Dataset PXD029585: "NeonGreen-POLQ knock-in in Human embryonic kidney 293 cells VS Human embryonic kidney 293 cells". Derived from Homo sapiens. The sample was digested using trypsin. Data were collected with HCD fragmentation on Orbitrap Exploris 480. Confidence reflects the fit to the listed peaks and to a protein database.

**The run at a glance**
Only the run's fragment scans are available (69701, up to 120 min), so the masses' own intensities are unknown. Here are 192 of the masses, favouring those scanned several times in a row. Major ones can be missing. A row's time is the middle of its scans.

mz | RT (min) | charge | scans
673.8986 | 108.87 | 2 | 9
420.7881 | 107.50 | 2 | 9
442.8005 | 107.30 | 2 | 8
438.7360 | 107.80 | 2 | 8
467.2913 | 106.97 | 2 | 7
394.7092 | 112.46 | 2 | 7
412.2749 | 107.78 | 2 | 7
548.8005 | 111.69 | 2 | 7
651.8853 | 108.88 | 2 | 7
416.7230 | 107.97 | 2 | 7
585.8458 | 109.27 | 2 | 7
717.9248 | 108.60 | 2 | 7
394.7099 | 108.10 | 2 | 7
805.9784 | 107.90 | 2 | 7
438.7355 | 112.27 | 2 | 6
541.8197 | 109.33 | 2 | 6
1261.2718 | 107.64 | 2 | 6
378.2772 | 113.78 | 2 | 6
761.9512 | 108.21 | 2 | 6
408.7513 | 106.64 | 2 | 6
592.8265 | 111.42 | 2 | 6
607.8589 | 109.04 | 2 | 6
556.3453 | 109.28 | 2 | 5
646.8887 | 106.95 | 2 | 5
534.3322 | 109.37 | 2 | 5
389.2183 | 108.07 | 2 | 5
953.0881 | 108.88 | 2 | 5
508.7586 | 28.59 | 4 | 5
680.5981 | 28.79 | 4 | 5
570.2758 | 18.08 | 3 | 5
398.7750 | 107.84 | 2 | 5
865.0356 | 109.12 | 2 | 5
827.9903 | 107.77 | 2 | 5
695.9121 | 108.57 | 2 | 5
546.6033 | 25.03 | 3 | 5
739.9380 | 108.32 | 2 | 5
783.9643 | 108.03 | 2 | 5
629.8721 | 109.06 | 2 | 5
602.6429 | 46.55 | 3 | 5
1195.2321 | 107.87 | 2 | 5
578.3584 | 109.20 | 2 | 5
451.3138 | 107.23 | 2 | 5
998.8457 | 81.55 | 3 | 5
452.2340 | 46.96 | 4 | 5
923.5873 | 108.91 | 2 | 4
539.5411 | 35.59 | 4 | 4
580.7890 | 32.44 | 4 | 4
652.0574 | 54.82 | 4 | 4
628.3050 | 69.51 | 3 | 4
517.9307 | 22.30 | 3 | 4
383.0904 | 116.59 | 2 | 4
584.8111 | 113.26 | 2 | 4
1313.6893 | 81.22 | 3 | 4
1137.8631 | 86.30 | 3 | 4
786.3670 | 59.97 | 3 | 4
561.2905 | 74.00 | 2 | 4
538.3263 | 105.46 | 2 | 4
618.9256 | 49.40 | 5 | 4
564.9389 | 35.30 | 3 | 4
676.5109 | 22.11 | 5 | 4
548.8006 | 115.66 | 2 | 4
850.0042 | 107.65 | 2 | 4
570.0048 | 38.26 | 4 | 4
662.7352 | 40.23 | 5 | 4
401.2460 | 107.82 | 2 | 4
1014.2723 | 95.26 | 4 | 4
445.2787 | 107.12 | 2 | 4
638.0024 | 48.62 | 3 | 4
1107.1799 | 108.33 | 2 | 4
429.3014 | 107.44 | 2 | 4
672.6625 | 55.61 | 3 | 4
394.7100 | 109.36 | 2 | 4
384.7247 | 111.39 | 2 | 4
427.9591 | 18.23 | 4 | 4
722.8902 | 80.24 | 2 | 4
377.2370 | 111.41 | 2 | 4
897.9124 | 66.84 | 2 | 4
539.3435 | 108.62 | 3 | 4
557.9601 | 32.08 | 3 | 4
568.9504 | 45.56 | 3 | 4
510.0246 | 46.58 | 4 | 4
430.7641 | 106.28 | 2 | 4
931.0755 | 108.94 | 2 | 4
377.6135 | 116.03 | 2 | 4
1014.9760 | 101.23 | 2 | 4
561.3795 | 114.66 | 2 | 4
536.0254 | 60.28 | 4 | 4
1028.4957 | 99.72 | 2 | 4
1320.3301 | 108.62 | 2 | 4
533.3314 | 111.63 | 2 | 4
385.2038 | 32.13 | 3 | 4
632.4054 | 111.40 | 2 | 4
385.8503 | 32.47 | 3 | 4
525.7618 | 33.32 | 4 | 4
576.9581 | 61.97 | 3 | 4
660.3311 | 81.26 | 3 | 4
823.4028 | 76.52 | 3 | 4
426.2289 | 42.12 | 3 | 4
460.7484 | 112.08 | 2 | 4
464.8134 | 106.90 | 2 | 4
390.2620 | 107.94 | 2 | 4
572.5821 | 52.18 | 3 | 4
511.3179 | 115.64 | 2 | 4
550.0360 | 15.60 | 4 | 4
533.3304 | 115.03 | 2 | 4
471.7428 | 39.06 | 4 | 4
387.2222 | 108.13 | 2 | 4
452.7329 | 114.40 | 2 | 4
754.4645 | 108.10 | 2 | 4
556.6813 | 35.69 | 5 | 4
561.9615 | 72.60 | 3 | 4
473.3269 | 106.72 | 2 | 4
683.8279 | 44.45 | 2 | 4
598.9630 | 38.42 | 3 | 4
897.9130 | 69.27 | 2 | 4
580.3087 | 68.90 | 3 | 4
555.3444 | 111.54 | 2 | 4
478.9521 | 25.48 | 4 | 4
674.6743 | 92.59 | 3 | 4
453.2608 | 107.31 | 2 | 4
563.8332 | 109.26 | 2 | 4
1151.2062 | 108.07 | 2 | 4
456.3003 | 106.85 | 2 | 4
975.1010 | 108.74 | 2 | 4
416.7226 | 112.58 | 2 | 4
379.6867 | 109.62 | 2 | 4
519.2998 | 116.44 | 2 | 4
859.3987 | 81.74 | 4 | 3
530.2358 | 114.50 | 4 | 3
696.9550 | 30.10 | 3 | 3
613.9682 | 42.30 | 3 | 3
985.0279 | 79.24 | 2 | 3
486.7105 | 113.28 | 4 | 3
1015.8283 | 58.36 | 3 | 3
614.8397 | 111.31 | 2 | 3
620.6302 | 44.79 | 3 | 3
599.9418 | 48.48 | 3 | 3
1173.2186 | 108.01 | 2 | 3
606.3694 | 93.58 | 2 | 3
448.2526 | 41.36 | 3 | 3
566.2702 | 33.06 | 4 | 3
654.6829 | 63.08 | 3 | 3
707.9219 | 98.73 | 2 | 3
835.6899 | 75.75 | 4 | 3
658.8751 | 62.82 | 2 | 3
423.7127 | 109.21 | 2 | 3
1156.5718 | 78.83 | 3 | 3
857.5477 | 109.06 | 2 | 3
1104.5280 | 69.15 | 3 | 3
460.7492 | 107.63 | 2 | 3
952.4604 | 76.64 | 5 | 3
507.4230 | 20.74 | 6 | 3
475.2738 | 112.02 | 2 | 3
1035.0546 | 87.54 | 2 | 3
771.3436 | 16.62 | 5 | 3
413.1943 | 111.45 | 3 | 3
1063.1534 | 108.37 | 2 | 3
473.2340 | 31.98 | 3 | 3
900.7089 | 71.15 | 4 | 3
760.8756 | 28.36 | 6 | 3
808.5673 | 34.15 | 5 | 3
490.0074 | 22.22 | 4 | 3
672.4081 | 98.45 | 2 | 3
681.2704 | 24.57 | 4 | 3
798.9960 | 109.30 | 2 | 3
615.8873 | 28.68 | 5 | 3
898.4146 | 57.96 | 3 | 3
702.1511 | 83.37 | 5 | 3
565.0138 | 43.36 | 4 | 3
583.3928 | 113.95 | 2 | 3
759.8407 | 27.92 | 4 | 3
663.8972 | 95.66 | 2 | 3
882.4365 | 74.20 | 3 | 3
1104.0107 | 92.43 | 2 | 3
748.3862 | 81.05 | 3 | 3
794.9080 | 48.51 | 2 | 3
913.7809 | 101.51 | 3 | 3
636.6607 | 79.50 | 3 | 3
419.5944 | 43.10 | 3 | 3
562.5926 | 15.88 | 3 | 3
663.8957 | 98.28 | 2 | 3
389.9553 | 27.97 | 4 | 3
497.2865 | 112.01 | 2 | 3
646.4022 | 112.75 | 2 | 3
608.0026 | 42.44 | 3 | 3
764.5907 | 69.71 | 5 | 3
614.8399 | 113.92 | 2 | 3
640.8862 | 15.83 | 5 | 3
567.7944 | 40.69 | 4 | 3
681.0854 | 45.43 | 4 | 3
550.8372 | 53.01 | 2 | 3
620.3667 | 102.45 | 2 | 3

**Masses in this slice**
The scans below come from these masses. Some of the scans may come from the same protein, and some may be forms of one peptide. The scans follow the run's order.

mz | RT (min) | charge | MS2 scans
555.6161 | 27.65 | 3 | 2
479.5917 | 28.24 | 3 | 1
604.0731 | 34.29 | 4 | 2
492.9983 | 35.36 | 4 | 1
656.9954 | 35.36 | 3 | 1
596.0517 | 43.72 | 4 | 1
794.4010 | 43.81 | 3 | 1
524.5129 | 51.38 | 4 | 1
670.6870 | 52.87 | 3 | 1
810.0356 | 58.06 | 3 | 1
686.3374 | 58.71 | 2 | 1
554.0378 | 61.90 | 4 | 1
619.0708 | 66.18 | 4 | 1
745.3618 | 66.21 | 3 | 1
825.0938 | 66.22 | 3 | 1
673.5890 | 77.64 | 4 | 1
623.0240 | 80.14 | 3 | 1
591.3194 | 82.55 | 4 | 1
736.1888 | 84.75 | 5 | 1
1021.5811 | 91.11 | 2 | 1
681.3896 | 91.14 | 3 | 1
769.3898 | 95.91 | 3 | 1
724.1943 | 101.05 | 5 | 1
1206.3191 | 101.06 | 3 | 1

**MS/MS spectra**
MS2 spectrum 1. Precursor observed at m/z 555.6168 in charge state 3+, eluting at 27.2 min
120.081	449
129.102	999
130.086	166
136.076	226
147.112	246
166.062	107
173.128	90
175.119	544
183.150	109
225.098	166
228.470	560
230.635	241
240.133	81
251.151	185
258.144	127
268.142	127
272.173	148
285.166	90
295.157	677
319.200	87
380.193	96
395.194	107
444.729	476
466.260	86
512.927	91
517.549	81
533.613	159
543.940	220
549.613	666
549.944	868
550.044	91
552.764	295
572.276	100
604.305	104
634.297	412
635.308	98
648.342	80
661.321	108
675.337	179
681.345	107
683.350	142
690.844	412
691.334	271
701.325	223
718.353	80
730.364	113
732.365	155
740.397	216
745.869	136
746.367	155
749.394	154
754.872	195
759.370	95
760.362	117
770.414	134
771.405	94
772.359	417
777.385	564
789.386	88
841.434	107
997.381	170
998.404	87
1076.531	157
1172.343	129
Peak labels: 136.076 = Imm-Y; 175.119 = y1; 230.635 = y3^2; 268.142 = b2-NH3; 285.166 = b2; 295.157 = y4^2; 380.193 = b6-H2O^2; 395.194 = y6^2; 444.729 = y7^2; 512.927 = y12^3; 549.613 = prec-H2O^3; 549.944 = prec-NH3^3; 552.764 = y9^2; 572.276 = y4-NH3; 634.297 = y10^2; 648.342 = b5; 681.345 = b11^2; 690.844 = y11^2; 701.325 = y5-NH3; 718.353 = y5; 745.869 = b12^2; 746.367 = b12^2 iso1; 749.394 = a6; 759.370 = b6-H2O; 760.362 = b6-NH3; 772.359 = y6-NH3; 777.385 = b6; 789.386 = y6; 1076.531 = b9
Ranking: {"QRLYSEVAEERER": "very high"}

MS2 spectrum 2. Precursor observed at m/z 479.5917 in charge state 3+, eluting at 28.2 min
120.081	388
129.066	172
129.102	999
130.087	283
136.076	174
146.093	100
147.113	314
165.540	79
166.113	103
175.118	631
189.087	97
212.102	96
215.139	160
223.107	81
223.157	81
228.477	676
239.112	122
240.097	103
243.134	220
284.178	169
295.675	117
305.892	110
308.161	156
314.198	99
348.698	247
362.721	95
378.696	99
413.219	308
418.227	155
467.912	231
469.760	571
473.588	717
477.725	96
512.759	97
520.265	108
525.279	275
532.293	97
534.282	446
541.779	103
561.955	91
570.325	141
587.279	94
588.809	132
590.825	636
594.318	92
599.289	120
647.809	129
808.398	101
Peak labels: 166.113 = y2^2; 175.118 = y1; 215.139 = internal LE-CO; 239.112 = b2-H2O; 240.097 = b2-NH3; 243.134 = internal LE; 284.178 = y4^2; 348.698 = y5^2; 413.219 = y6^2; 469.760 = y7^2; 473.588 = prec-H2O^3; 525.279 = y8-H2O^2; 534.282 = y8^2; 590.825 = y9^2; 594.318 = b5-H2O; 808.398 = y6-NH3
Ranking: {"QQLELEEVHRR": "very high"}

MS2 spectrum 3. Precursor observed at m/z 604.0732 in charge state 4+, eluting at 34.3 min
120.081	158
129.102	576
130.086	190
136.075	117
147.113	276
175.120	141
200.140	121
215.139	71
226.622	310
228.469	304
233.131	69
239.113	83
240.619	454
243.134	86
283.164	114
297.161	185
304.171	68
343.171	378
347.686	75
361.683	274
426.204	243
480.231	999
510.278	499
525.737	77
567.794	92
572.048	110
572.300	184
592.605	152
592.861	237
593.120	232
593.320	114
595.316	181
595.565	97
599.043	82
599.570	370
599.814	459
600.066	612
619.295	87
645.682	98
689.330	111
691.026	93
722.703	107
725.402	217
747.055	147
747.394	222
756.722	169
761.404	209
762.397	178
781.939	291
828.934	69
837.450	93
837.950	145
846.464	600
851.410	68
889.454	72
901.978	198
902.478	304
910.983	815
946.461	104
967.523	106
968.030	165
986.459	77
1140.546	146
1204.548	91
Peak labels: 129.102 = y1-H2O; 130.086 = y1-NH3; 147.113 = y1; 215.139 = internal LE-CO; 240.619 = b4^2; 243.134 = internal LE; 297.161 = b5^2; 343.171 = b3; 361.683 = b6^2; 426.204 = b7^2; 480.231 = b4; 593.320 = b5; 595.316 = b14^3; 599.570 = prec-H2O^4; 599.814 = prec-NH3^4; 600.066 = prec-NH3^4 iso1; 722.703 = b18^3; 725.402 = y12^2; 781.939 = y13^2; 837.450 = y14-H2O^2; 837.950 = y14-NH3^2; 846.464 = y14^2; 851.410 = b7; 901.978 = y15-H2O^2; 902.478 = y15-NH3^2; 910.983 = y15^2; 946.461 = b8-H2O; 967.523 = y16^2; 968.030 = y16^2 iso1
Ranking: {"RADHLEELLEQHRRPTPSTK": "high"}

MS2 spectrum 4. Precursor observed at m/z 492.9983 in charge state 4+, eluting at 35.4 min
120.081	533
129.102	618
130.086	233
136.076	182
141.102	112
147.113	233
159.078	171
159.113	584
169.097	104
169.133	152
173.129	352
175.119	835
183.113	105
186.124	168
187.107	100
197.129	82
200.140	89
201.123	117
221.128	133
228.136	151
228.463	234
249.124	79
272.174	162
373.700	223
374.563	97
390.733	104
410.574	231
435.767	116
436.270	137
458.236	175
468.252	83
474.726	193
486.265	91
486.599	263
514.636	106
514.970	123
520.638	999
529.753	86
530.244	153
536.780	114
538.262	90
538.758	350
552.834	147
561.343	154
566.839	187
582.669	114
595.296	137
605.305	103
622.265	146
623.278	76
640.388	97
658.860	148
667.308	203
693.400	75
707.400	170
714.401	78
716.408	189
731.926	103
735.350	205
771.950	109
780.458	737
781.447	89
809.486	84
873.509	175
Peak labels: 173.129 = a2; 175.119 = y1; 183.113 = b2-H2O; 201.123 = b2; 373.700 = y6^2; 474.726 = y8^2; 529.753 = y9-H2O^2; 530.244 = y9-NH3^2; 538.262 = b5; 538.758 = y9^2; 595.296 = y10^2; 667.308 = b6
Ranking: {"SLHEAELLQSDERASQR": "very high"}

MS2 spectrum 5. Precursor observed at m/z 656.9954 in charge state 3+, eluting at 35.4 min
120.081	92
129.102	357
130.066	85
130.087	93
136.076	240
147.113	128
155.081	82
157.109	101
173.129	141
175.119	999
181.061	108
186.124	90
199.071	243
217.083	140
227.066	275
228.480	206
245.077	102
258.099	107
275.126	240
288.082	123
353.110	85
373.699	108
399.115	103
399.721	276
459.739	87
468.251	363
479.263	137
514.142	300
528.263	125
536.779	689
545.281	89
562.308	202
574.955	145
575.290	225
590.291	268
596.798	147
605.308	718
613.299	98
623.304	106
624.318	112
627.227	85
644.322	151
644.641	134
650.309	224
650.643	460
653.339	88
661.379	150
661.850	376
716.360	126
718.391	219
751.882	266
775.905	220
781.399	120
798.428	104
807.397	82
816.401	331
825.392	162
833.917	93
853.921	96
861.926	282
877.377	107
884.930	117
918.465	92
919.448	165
Peak labels: 157.109 = y1-H2O; 173.129 = a2; 175.119 = y1; 373.699 = y6^2; 590.291 = y15^3; 716.360 = y12^2; 751.882 = y13^2; 807.397 = y14-H2O^2; 816.401 = y14^2; 825.392 = b15-NH3^2; 884.930 = y15^2
Ranking: {"SLHEAELLQSDERASQR": "high"}

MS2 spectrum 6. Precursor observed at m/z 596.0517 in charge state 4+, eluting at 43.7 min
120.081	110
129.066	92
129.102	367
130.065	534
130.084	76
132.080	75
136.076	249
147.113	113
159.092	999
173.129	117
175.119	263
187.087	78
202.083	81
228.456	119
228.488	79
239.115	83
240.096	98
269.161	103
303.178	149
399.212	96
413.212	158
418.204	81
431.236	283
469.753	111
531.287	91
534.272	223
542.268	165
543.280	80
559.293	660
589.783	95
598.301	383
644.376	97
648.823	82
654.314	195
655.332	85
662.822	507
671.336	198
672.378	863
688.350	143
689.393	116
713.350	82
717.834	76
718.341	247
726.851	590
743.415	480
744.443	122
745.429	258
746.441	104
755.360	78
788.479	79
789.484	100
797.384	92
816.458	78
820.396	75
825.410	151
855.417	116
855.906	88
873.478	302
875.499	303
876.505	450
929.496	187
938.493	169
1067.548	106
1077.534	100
Peak labels: 120.081 = Imm-F; 159.092 = Imm-W; 175.119 = y1; 303.178 = y2; 413.212 = b6^2; 431.236 = y3; 469.753 = b7^2; 534.272 = b8^2; 542.268 = y4-NH3; 559.293 = y4; 589.783 = b9-NH3^2; 598.301 = b9^2; 648.823 = y10-H2O^2; 654.314 = b10-NH3^2; 662.822 = b10^2; 672.378 = y5; 688.350 = b5; 713.350 = y11-H2O^2; 718.341 = b11-NH3^2; 726.851 = b11^2; 743.415 = y6; 825.410 = b6; 855.417 = b13^2; 929.496 = y7; 938.493 = b7
Ranking: {"QRFQQHLEQEQWALQQQR": "very high"}
Apparently also in the isolation window: IGM(ox)GATLDIQR/2 at m/z 595.81, with 531.287 = y4; 644.376 = y5; 816.458 = y7; 873.478 = y8; 1077.534 = y10

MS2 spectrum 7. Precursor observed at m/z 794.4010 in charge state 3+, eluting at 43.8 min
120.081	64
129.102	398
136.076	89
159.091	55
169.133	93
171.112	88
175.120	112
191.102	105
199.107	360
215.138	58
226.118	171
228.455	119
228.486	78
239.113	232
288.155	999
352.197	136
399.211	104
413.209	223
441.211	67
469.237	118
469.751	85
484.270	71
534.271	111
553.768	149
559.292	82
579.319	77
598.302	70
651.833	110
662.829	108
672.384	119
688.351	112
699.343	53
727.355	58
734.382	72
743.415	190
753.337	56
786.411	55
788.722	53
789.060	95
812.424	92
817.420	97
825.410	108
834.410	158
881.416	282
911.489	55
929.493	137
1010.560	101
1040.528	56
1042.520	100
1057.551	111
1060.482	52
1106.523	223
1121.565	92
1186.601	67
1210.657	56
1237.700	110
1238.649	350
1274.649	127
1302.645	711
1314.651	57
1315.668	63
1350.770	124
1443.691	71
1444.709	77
The same neutral mass as scan 6, at another charge and at about the same time. The peaks in common include scan 6's b8^2, b9^2, b10^2, y1, y4, y5, y6 and y7.
Peak labels: 120.081 = Imm-F; 159.091 = Imm-W; 175.120 = y1; 413.209 = b6^2; 469.751 = b7^2; 534.271 = b8^2; 559.292 = y4; 598.302 = b9^2; 662.829 = b10^2; 672.384 = y5; 688.351 = b5; 743.415 = y6; 788.722 = prec-NH3^3; 789.060 = prec-NH3^3 iso1; 825.410 = b6; 929.493 = y7; 1040.528 = y8-NH3; 1057.551 = y8; 1186.601 = y9; 1314.651 = y10; 1443.691 = y11
Ranking: {"QRFQQHLEQEQWALQQQR": "very high"}

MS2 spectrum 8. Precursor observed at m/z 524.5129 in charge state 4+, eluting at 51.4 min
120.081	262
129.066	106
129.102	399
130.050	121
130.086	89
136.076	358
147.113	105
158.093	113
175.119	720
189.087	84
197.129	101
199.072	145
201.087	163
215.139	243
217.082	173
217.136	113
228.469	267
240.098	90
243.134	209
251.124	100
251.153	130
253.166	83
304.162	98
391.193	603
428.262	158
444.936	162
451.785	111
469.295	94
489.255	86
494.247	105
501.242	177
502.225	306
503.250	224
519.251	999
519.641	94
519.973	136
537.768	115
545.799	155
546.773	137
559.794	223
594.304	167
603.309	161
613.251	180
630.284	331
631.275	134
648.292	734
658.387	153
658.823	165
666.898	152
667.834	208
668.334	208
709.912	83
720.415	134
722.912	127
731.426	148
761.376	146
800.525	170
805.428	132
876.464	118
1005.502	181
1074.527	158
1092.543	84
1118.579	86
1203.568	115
Peak labels: 136.076 = Imm-Y; 158.093 = y1-NH3; 175.119 = y1; 189.087 = internal SE-CO; 199.072 = internal SE-H2O; 201.087 = internal EA; 215.139 = internal EL-CO; 217.082 = internal SE; 243.134 = internal EL; 251.124 = y4-H2O^2; 253.166 = b2-NH3; 304.162 = y2; 391.193 = y3; 494.247 = b8-H2O^2; 501.242 = y4-H2O; 502.225 = y4-NH3; 503.250 = b8^2; 519.251 = y4; 559.794 = b9^2; 594.304 = b10-H2O^2; 603.309 = b10^2; 630.284 = y5-H2O; 631.275 = y5-NH3; 648.292 = y5; 658.823 = b11-H2O^2; 667.834 = b11^2; 668.334 = b11^2 iso1; 761.376 = y6; 805.428 = b6; 876.464 = b7; 1005.502 = b8; 1118.579 = b9
Ranking: {"LRDKYEAELSELEQSER": "very high"}

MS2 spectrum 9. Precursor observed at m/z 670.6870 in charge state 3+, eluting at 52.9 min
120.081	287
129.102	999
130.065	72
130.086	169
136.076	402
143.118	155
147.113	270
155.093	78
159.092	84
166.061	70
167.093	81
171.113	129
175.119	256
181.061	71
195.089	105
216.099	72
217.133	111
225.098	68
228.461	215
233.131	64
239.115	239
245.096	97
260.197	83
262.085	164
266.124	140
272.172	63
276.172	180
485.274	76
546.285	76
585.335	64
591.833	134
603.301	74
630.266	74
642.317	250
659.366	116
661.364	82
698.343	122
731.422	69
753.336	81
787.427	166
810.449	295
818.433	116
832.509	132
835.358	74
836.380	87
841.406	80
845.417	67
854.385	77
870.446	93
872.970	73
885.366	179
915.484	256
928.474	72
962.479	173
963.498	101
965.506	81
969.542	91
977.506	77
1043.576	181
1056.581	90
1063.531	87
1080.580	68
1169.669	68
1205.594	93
Peak labels: 175.119 = y1; 266.124 = b2; 546.285 = y4; 603.301 = b10-H2O^2; 659.366 = y5; 753.336 = b6; 787.427 = y6; 836.380 = b7-H2O; 854.385 = b7; 872.970 = y14^2; 915.484 = y7; 928.474 = y15-NH3^2; 1043.576 = y8; 1205.594 = b10-H2O
Ranking: {"HQMELNTLKQQLELER": "very high"}
Apparently also in the isolation window: AVLSHTFGGPLLK/2 at m/z 670.39, with 147.113 = y1; 171.113 = b2; 260.197 = y2; 870.446 = b9; 969.542 = y9; 1056.581 = y10; 1080.580 = b11; 1169.669 = y11

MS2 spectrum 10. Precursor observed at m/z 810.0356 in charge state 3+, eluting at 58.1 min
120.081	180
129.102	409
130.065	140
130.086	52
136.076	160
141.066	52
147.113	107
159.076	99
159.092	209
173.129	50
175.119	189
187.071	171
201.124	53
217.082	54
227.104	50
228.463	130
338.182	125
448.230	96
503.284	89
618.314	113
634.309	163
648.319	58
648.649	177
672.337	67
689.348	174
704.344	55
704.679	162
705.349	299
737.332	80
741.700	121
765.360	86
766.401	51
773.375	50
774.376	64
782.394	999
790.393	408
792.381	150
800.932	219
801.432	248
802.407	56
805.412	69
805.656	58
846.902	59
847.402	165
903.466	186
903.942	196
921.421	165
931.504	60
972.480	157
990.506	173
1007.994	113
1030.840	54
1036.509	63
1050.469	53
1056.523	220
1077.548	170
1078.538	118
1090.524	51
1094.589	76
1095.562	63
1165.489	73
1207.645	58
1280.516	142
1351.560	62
Peak labels: 129.102 = y1-H2O; 130.086 = y1-NH3; 136.076 = Imm-Y; 147.113 = y1; 159.092 = Imm-W; 448.230 = b4; 503.284 = y4; 618.314 = y5; 634.309 = b5; 689.348 = y6; 705.349 = b6; 773.375 = y7-NH3; 774.376 = b7-H2O; 790.393 = y7; 792.381 = b7; 903.466 = y8; 921.421 = b8; 990.506 = y9; 1050.469 = b9; 1077.548 = y10; 1165.489 = b10; 1280.516 = b11; 1351.560 = b12
Ranking: {"GRYAWASEEDDASSLTADNLEK": "very high"}

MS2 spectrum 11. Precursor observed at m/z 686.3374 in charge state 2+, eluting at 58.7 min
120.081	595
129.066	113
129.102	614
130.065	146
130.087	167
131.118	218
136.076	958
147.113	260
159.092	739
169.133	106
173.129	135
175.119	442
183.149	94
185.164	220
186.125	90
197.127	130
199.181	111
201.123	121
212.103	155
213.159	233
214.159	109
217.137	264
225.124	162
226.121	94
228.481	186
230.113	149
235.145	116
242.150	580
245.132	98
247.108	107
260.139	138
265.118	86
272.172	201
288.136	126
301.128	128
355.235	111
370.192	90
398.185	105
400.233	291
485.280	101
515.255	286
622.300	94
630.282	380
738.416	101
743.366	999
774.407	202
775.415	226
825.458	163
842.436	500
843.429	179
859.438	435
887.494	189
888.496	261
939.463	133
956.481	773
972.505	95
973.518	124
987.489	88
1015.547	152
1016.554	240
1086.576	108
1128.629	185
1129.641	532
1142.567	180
Peak labels: 129.066 = b2; 159.092 = Imm-W; 175.119 = y1; 212.103 = b3-H2O; 230.113 = b3; 272.172 = y2; 398.185 = b4-H2O; 400.233 = y3; 515.255 = y4; 622.300 = y10^2; 630.282 = y5; 743.366 = y6; 842.436 = y7; 939.463 = y8-NH3; 956.481 = y8; 1142.567 = y9
Ranking: {"GATWNVLDDQPR": "very high"}
Apparently also in the isolation window: IQLQIQETLQR/2 at m/z 685.39, with 242.150 = b2; 355.235 = b3; 774.407 = y6; 887.494 = y7; 1015.547 = y8; 1128.629 = y9

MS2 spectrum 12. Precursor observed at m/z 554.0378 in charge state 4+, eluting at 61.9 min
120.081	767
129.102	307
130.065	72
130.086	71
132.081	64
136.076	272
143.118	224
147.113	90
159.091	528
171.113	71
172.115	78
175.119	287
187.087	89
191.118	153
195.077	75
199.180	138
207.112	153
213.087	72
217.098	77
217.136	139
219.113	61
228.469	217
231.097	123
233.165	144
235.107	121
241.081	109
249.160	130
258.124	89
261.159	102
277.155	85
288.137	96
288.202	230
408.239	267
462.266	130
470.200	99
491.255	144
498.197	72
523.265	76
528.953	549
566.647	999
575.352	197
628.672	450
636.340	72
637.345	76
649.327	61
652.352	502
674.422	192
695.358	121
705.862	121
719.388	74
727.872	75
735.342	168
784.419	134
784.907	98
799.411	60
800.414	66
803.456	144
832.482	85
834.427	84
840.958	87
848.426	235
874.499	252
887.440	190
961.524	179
Peak labels: 159.091 = Imm-W; 175.119 = y1; 231.097 = a2; 241.081 = b2-H2O; 258.124 = internal AW; 288.202 = y2; 408.239 = y6^2; 491.255 = y11^3; 498.197 = b4-H2O; 528.953 = y12^3; 566.647 = y13^3; 628.672 = y14^3; 652.352 = y15^3; 727.872 = y11-NH3^2; 834.427 = b13^2; 840.958 = y13-NH3^2
Ranking: {"EEAWLLNREQELREEIR": "high"}

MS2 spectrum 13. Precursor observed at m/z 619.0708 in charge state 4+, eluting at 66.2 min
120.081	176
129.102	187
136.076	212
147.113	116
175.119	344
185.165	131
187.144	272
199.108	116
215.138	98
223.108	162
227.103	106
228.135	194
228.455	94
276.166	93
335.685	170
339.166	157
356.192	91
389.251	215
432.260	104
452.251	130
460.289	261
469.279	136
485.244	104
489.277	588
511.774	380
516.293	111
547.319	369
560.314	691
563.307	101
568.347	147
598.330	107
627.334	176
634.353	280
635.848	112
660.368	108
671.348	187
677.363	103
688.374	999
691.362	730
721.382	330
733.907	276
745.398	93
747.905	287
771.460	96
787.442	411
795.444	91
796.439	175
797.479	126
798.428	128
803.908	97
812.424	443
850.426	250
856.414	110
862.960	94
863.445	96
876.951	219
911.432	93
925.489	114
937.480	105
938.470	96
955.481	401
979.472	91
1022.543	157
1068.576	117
Peak labels: 175.119 = y1; 276.166 = y2; 389.251 = y3; 460.289 = y4; 485.244 = b4; 547.319 = y5; 563.307 = b9^2; 598.330 = b5; 627.334 = b10^2; 634.353 = y6; 691.362 = b11^2; 721.382 = y7; 747.905 = b12^2; 803.908 = b13-NH3^2; 812.424 = b13^2; 850.426 = y8; 856.414 = b7; 876.951 = b14^2; 938.470 = y16^2; 979.472 = y9
Ranking: {"QRAELEELRQQLEESSSALTR": "very high"}

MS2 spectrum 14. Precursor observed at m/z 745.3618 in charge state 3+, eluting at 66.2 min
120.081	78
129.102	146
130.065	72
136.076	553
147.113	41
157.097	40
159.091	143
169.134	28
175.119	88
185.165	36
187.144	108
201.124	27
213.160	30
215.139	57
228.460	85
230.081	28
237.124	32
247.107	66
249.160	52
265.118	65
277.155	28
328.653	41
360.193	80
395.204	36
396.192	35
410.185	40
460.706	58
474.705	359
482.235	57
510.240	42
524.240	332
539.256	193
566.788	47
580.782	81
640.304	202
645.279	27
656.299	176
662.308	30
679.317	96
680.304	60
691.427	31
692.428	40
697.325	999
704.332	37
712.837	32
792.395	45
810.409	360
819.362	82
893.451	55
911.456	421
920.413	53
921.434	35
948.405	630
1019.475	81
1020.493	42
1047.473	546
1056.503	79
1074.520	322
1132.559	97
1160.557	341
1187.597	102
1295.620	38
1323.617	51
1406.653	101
Peak labels: 136.076 = Imm-Y; 157.097 = a2; 175.119 = y1; 185.165 = internal VL-CO; 187.144 = internal TI-CO; 213.160 = internal VL; 215.139 = internal TI; 237.124 = internal YT-CO; 247.107 = internal YT-H2O; 249.160 = internal LY-CO; 265.118 = internal YT; 277.155 = internal LY; 328.653 = b6^2; 395.204 = y3; 410.185 = b7^2; 474.705 = b8^2; 482.235 = y4; 524.240 = b9^2; 539.256 = y5; 580.782 = b10^2; 640.304 = y6; 656.299 = b6; 662.308 = b11^2; 679.317 = y7-H2O; 680.304 = y7-NH3; 697.325 = y7; 712.837 = b12^2; 792.395 = y8-H2O; 810.409 = y8; 819.362 = b7; 893.451 = y9-H2O; 911.456 = y9; 920.413 = a8; 948.405 = b8; 1019.475 = a9; 1047.473 = b9; 1056.503 = y10-H2O; 1074.520 = y10; 1132.559 = a10; 1160.557 = b10; 1187.597 = y11; 1295.620 = a11; 1323.617 = b11; 1406.653 = b12-H2O
Ranking: {"PSRAEDYEVLYTIGTGSYGR": "very high"}

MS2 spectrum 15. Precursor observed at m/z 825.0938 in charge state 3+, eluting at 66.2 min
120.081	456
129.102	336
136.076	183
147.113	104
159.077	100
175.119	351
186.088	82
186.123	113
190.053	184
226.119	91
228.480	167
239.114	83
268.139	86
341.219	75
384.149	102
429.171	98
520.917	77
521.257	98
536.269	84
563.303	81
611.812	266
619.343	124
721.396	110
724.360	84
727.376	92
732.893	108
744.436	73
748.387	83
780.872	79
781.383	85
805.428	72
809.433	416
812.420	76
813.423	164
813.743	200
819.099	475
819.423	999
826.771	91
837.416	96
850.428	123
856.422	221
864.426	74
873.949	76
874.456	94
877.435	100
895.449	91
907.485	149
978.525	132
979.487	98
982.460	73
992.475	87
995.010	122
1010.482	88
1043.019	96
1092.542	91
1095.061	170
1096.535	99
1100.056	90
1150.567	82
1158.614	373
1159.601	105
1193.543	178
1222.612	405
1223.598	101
Same neutral mass as scan 13, in a different charge state and at about the same time. The peaks in common include that scan's b7, b9^2, b13^2, y1, y7, y8 and y9.
Peak labels: 175.119 = y1; 186.123 = y3-H2O^2; 268.139 = b2-NH3; 563.303 = b9^2; 721.396 = y7; 727.376 = b6; 809.433 = y14^2; 812.420 = b13^2; 819.099 = prec-H2O^3; 819.423 = prec-NH3^3; 850.428 = y8; 856.422 = b7; 873.949 = y15^2; 874.456 = y15^2 iso1; 979.487 = y9; 995.010 = y17^2; 1043.019 = b18^2; 1092.542 = y10; 1095.061 = y19^2
Ranking: {"QRAELEELRQQLEESSSALTR": "very high"}

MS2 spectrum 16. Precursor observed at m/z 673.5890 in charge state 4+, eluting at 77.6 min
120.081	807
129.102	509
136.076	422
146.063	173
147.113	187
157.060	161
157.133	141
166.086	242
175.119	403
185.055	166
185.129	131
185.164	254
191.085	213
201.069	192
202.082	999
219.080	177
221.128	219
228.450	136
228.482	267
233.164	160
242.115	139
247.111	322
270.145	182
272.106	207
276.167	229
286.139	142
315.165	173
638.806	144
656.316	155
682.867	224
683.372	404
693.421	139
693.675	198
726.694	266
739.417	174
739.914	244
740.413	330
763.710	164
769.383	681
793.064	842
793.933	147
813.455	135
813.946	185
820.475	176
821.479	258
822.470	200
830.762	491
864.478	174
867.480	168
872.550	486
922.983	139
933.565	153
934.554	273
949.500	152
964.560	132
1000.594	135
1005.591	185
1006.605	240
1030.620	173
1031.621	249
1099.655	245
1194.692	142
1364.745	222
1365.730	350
Peak labels: 120.081 = Imm-F; 175.119 = y1; 185.055 = b2-NH3; 202.082 = b2; 276.167 = y2; 315.165 = b3; 638.806 = y11^2; 693.675 = y17^3; 726.694 = y18^3; 769.383 = y19^3; 793.064 = y20^3; 830.762 = y21^3
Ranking: {"SNLAQVIRQEFEDRLAASEEETR": "high"}

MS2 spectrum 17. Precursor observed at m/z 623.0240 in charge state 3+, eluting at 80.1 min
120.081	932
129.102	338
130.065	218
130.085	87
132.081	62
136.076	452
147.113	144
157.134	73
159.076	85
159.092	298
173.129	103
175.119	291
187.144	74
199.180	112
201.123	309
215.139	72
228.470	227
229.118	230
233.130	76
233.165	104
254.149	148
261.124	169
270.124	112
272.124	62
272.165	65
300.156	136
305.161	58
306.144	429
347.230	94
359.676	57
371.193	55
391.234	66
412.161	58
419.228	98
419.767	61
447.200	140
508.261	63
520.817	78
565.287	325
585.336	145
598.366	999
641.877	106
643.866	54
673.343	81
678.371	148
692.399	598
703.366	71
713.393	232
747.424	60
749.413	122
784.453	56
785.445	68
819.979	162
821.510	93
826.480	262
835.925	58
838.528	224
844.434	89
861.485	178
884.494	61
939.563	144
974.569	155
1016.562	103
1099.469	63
Peak labels: 136.076 = Imm-Y; 159.092 = Imm-W; 175.119 = y1; 201.123 = a2; 229.118 = b2; 272.124 = internal EAA; 300.156 = b3; 371.193 = b4; 419.767 = y7^2; 447.200 = internal PYW; 643.866 = y10^2; 692.399 = y11^2; 784.453 = y13^2; 819.979 = y14^2; 838.528 = y7; 884.494 = y15^2
Ranking: {"VEAALPYWVPLSLRPR": "very high"}

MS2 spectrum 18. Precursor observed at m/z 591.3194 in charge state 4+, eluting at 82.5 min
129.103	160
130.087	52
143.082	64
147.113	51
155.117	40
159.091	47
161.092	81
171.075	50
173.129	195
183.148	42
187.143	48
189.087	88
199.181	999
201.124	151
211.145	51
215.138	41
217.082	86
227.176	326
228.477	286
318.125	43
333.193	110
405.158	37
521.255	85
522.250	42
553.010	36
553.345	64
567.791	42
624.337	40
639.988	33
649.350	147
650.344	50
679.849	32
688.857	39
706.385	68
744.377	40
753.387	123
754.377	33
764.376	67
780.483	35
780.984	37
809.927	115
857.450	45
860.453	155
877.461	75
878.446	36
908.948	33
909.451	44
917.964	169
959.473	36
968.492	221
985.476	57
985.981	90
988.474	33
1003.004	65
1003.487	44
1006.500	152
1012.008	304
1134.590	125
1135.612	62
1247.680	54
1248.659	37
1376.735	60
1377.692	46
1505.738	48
Peak labels: 129.103 = y1-H2O; 130.087 = y1-NH3; 147.113 = y1; 159.091 = Imm-W; 161.092 = internal ST-CO; 171.075 = internal ST-H2O; 173.129 = internal LS-CO; 187.143 = internal TL-CO; 189.087 = internal ST; 199.181 = a2; 201.124 = internal LS; 215.138 = internal TL; 217.082 = internal TD; 227.176 = b2; 318.125 = internal MW; 333.193 = y2; 405.158 = internal STDT; 521.255 = y4; 624.337 = y10^2; 649.350 = y5; 688.857 = y11^2; 744.377 = y12-H2O^2; 753.387 = y12^2; 764.376 = y6; 809.927 = y13^2; 857.450 = b15^2; 860.453 = y14^2; 877.461 = y7; 908.948 = y15-H2O^2; 909.451 = y15-NH3^2; 917.964 = y15^2; 959.473 = y16-H2O^2; 968.492 = y16^2; 1003.004 = y17-H2O^2; 1003.487 = y17-NH3^2; 1006.500 = y8; 1012.008 = y17^2; 1134.590 = y9; 1247.680 = y10; 1376.735 = y11
Ranking: {"LILSTDTLEELKEIDKGMWK": "very high"}

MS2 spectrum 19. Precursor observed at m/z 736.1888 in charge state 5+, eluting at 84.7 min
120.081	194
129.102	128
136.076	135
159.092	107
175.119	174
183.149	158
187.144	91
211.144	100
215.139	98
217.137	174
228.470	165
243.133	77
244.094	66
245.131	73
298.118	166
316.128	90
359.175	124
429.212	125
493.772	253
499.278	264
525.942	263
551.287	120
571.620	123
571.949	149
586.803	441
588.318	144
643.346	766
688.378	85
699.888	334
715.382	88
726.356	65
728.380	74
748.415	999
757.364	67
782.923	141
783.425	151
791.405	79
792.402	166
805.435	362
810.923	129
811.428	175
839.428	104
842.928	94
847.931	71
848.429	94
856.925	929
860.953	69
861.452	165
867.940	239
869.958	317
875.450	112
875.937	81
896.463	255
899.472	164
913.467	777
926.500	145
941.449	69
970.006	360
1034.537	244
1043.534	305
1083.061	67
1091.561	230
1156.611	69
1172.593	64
Peak labels: 136.076 = Imm-Y; 175.119 = y1; 183.149 = internal PL-CO; 211.144 = internal PL; 215.139 = internal EI-CO; 217.137 = a2; 243.133 = internal EI; 244.094 = internal EN; 245.131 = b2; 359.175 = b3; 493.772 = y8^2; 499.278 = y13^3; 551.287 = y9^2; 571.620 = b14^3; 571.949 = b14^3 iso1; 586.803 = y10^2; 588.318 = y4; 643.346 = y11^2; 699.888 = y12^2; 715.382 = b6; 748.415 = y13^2; 757.364 = y6-NH3; 792.402 = b13^2; 805.435 = y14^2; 856.925 = b14^2; 860.953 = y15-H2O^2; 861.452 = y15-NH3^2; 869.958 = y15^2; 913.467 = b15^2; 926.500 = y16^2; 970.006 = b16^2; 1034.537 = b17^2; 1091.561 = b18^2; 1172.593 = y10
Ranking: {"MLNLKDYHRPSVEEILENPLIADLVADEQRR": "very high"}

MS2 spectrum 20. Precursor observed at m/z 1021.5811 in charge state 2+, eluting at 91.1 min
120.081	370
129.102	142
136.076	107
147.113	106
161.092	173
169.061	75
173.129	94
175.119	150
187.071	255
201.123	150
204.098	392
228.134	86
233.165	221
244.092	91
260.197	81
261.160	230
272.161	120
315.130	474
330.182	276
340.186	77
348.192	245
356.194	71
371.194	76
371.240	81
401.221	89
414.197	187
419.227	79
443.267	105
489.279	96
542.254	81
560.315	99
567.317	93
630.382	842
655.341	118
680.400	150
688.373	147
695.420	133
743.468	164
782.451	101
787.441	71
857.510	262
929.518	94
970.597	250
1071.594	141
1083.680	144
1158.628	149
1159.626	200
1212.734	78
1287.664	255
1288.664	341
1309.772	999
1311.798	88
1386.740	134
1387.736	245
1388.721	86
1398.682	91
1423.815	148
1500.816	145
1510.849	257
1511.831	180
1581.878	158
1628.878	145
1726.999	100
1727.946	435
Peak labels: 120.081 = Imm-F; 129.102 = y1-H2O; 147.113 = y1; 173.129 = internal LS-CO; 201.123 = internal LS; 228.134 = internal LN; 233.165 = a2; 260.197 = y2; 261.160 = b2; 272.161 = internal SLA; 330.182 = b3-H2O; 340.186 = internal PEL; 348.192 = b3; 371.194 = internal PSSV; 443.267 = b4-H2O; 567.317 = internal PELLN; 630.382 = y6; 680.400 = internal PELLNL; 743.468 = y7; 857.510 = y8; 970.597 = y9; 1083.680 = y10; 1309.772 = y12; 1423.815 = y13; 1510.849 = y14; 1581.878 = y15
Ranking: {"FLSLASNPELLNLPSSVIK": "very high"}

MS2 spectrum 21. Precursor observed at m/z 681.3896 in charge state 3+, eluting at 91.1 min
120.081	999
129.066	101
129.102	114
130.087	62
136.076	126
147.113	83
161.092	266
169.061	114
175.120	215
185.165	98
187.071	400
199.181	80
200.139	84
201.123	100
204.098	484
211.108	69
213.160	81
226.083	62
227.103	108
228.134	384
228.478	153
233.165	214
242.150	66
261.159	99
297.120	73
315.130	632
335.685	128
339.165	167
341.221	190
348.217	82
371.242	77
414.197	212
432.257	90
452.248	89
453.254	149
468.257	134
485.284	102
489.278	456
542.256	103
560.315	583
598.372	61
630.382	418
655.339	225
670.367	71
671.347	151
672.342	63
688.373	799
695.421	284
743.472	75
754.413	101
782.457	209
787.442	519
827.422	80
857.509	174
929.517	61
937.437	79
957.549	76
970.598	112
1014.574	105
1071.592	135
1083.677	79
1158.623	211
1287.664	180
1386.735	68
Same neutral mass as scan 20, at another charge and at about the same time. The peaks in common include scan 20's b2, y1, y6, y7, y8, y9 and y10.
Peak labels: 120.081 = Imm-F; 129.102 = y1-H2O; 130.087 = y1-NH3; 147.113 = y1; 233.165 = a2; 261.159 = b2; 630.382 = y6; 743.472 = y7; 857.509 = y8; 970.598 = y9; 1083.677 = y10
Ranking: {"FLSLASNPELLNLPSSVIK": "high"}

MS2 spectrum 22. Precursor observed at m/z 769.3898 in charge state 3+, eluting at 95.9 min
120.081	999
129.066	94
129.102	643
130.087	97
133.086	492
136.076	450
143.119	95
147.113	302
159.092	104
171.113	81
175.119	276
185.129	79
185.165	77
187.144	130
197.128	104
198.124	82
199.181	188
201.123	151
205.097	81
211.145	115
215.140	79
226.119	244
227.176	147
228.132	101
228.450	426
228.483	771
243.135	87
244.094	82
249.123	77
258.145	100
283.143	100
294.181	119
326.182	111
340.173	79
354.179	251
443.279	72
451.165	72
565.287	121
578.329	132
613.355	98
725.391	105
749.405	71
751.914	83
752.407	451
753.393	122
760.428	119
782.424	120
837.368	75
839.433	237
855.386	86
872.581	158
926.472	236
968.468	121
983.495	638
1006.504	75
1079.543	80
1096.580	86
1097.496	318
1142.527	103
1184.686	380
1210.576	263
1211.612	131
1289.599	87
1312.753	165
Peak labels: 120.081 = Imm-F; 129.102 = y1-H2O; 130.087 = y1-NH3; 147.113 = y1; 197.128 = y3^2; 205.097 = b2; 258.145 = internal IGS; 294.181 = y2; 451.165 = b4; 578.329 = y5; 725.391 = y6; 782.424 = y7; 837.368 = b7-H2O; 926.472 = y9; 983.495 = y10; 1079.543 = y11-NH3; 1096.580 = y11; 1097.496 = b9; 1210.576 = b10
Ranking: {"FGMDFKEIELIGSGGFGQVFK": "very high"}

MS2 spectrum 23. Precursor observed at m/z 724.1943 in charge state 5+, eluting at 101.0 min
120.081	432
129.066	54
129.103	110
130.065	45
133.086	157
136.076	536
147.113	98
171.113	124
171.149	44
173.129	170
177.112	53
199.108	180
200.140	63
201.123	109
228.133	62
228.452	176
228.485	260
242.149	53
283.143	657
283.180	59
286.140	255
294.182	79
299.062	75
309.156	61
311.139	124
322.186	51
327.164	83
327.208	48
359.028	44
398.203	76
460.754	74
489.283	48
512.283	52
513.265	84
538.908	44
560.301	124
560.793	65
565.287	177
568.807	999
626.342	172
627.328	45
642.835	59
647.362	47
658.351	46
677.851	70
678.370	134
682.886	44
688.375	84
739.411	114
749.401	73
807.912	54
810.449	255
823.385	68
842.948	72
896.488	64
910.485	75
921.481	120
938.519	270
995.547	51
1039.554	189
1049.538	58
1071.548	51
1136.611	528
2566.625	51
Peak labels: 129.103 = y1-H2O; 147.113 = y1; 173.129 = a2; 201.123 = b2; 489.283 = y9-H2O^2; 627.328 = b12-H2O^2; 647.362 = y12^2; 677.851 = b13-H2O^2; 682.886 = y13^2; 842.948 = b16^2; 896.488 = y8; 910.485 = y18^2; 995.547 = y9
Ranking: {"SLEDALRQTASVTLQAIAAQNAAVQAVNAHSNILK": "low"}

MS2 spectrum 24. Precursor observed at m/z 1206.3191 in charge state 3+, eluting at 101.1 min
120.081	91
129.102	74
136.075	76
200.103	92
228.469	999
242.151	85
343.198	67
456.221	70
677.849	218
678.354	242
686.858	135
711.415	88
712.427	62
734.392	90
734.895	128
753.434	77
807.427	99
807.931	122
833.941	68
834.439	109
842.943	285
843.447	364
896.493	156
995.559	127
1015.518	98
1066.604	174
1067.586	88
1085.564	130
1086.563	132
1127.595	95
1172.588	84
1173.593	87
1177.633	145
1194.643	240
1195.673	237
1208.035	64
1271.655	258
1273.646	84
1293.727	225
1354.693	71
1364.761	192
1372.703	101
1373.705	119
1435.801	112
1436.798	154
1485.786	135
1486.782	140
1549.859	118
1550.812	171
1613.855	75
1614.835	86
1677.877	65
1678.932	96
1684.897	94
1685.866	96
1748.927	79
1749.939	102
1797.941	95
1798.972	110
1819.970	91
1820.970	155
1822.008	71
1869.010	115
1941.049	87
Peak labels: 129.102 = y1-H2O; 200.103 = internal QA; 242.151 = internal LQ; 343.198 = internal TLQ; 677.849 = b13-H2O^2; 678.354 = b13-H2O^2 iso1; 686.858 = b13^2; 711.415 = y6; 734.392 = b14-H2O^2; 734.895 = b14-H2O^2 iso1; 807.427 = b15^2; 807.931 = b15^2 iso1; 833.941 = b16-H2O^2; 834.439 = b16-NH3^2; 842.943 = b16^2; 843.447 = b16^2 iso1; 896.493 = y8; 995.559 = y9; 1066.604 = y10; 1085.564 = b10; 1086.563 = b10 iso1; 1172.588 = b11; 1173.593 = b11 iso1; 1177.633 = y11-NH3; 1194.643 = y11; 1271.655 = b12; 1293.727 = y12; 1354.693 = b13-H2O; 1364.761 = y13; 1372.703 = b13; 1373.705 = b13 iso1; 1435.801 = y14; 1436.798 = y14 iso1; 1485.786 = b14; 1486.782 = b14 iso1; 1549.859 = y15; 1613.855 = b15; 1684.897 = b16; 1748.927 = y17; 1749.939 = y17 iso1; 1819.970 = y18; 1820.970 = y18 iso1; 1869.010 = b18
Ranking: {"SLEDALRQTASVTLQAIAAQNAAVQAVNAHSNILK": "very high"}

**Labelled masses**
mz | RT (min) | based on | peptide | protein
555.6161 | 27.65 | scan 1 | QRLYSEVAEERER | CEP131
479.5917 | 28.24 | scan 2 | QQLELEEVHRR | CEP131
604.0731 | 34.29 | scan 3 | RADHLEELLEQHRRPTPSTK | CEP131
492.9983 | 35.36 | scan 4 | SLHEAELLQSDERASQR | CEP131
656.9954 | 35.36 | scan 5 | SLHEAELLQSDERASQR | CEP131
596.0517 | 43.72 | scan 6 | QRFQQHLEQEQWALQQQR | CEP131
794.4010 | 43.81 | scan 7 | QRFQQHLEQEQWALQQQR | CEP131
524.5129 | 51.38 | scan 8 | LRDKYEAELSELEQSER | CEP131
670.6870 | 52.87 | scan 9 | HQMELNTLKQQLELER | CEP131
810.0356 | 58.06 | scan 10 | GRYAWASEEDDASSLTADNLEK | a variant or close relative of CEP131
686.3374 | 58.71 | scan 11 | GATWNVLDDQPR | CEP131
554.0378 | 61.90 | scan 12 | EEAWLLNREQELREEIR | CEP131
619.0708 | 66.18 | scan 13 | QRAELEELRQQLEESSSALTR | CEP131
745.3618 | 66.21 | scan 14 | PSRAEDYEVLYTIGTGSYGR | NEK2
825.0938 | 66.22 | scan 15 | QRAELEELRQQLEESSSALTR | CEP131
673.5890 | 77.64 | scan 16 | SNLAQVIRQEFEDRLAASEEETR | CEP131
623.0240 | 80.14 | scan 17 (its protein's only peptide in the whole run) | VEAALPYWVPLSLRPR | C16orf95 (rests on one peptide)
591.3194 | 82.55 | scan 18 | LILSTDTLEELKEIDKGMWK | UQCC2
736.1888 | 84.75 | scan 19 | MLNLKDYHRPSVEEILENPLIADLVADEQRR | NEK2
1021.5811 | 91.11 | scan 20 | FLSLASNPELLNLPSSVIK | NEK2
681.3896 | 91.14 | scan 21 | FLSLASNPELLNLPSSVIK | NEK2
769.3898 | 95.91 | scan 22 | FGMDFKEIELIGSGGFGQVFK | EIF2AK2
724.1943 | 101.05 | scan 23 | SLEDALRQTASVTLQAIAAQNAAVQAVNAHSNILK (uncertain) | IMMT, if the peptide is right
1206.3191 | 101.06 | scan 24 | SLEDALRQTASVTLQAIAAQNAAVQAVNAHSNILK | IMMT

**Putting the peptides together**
- Scans 1, 2, 3, 4, 5, 6, 7, 8, 9, 10, 11, 12, 13, 15 and 16: 12 peptides of Centrosomal protein of 131 kDa (CEP131, Q9UPN4) or of its close relatives.
- Scans 14, 19, 20 and 21: 3 peptides of Serine/threonine-protein kinase Nek2 (NEK2, P51955). These scans cover residues 2-21, 251-281 and 363-381 of its 445 residues.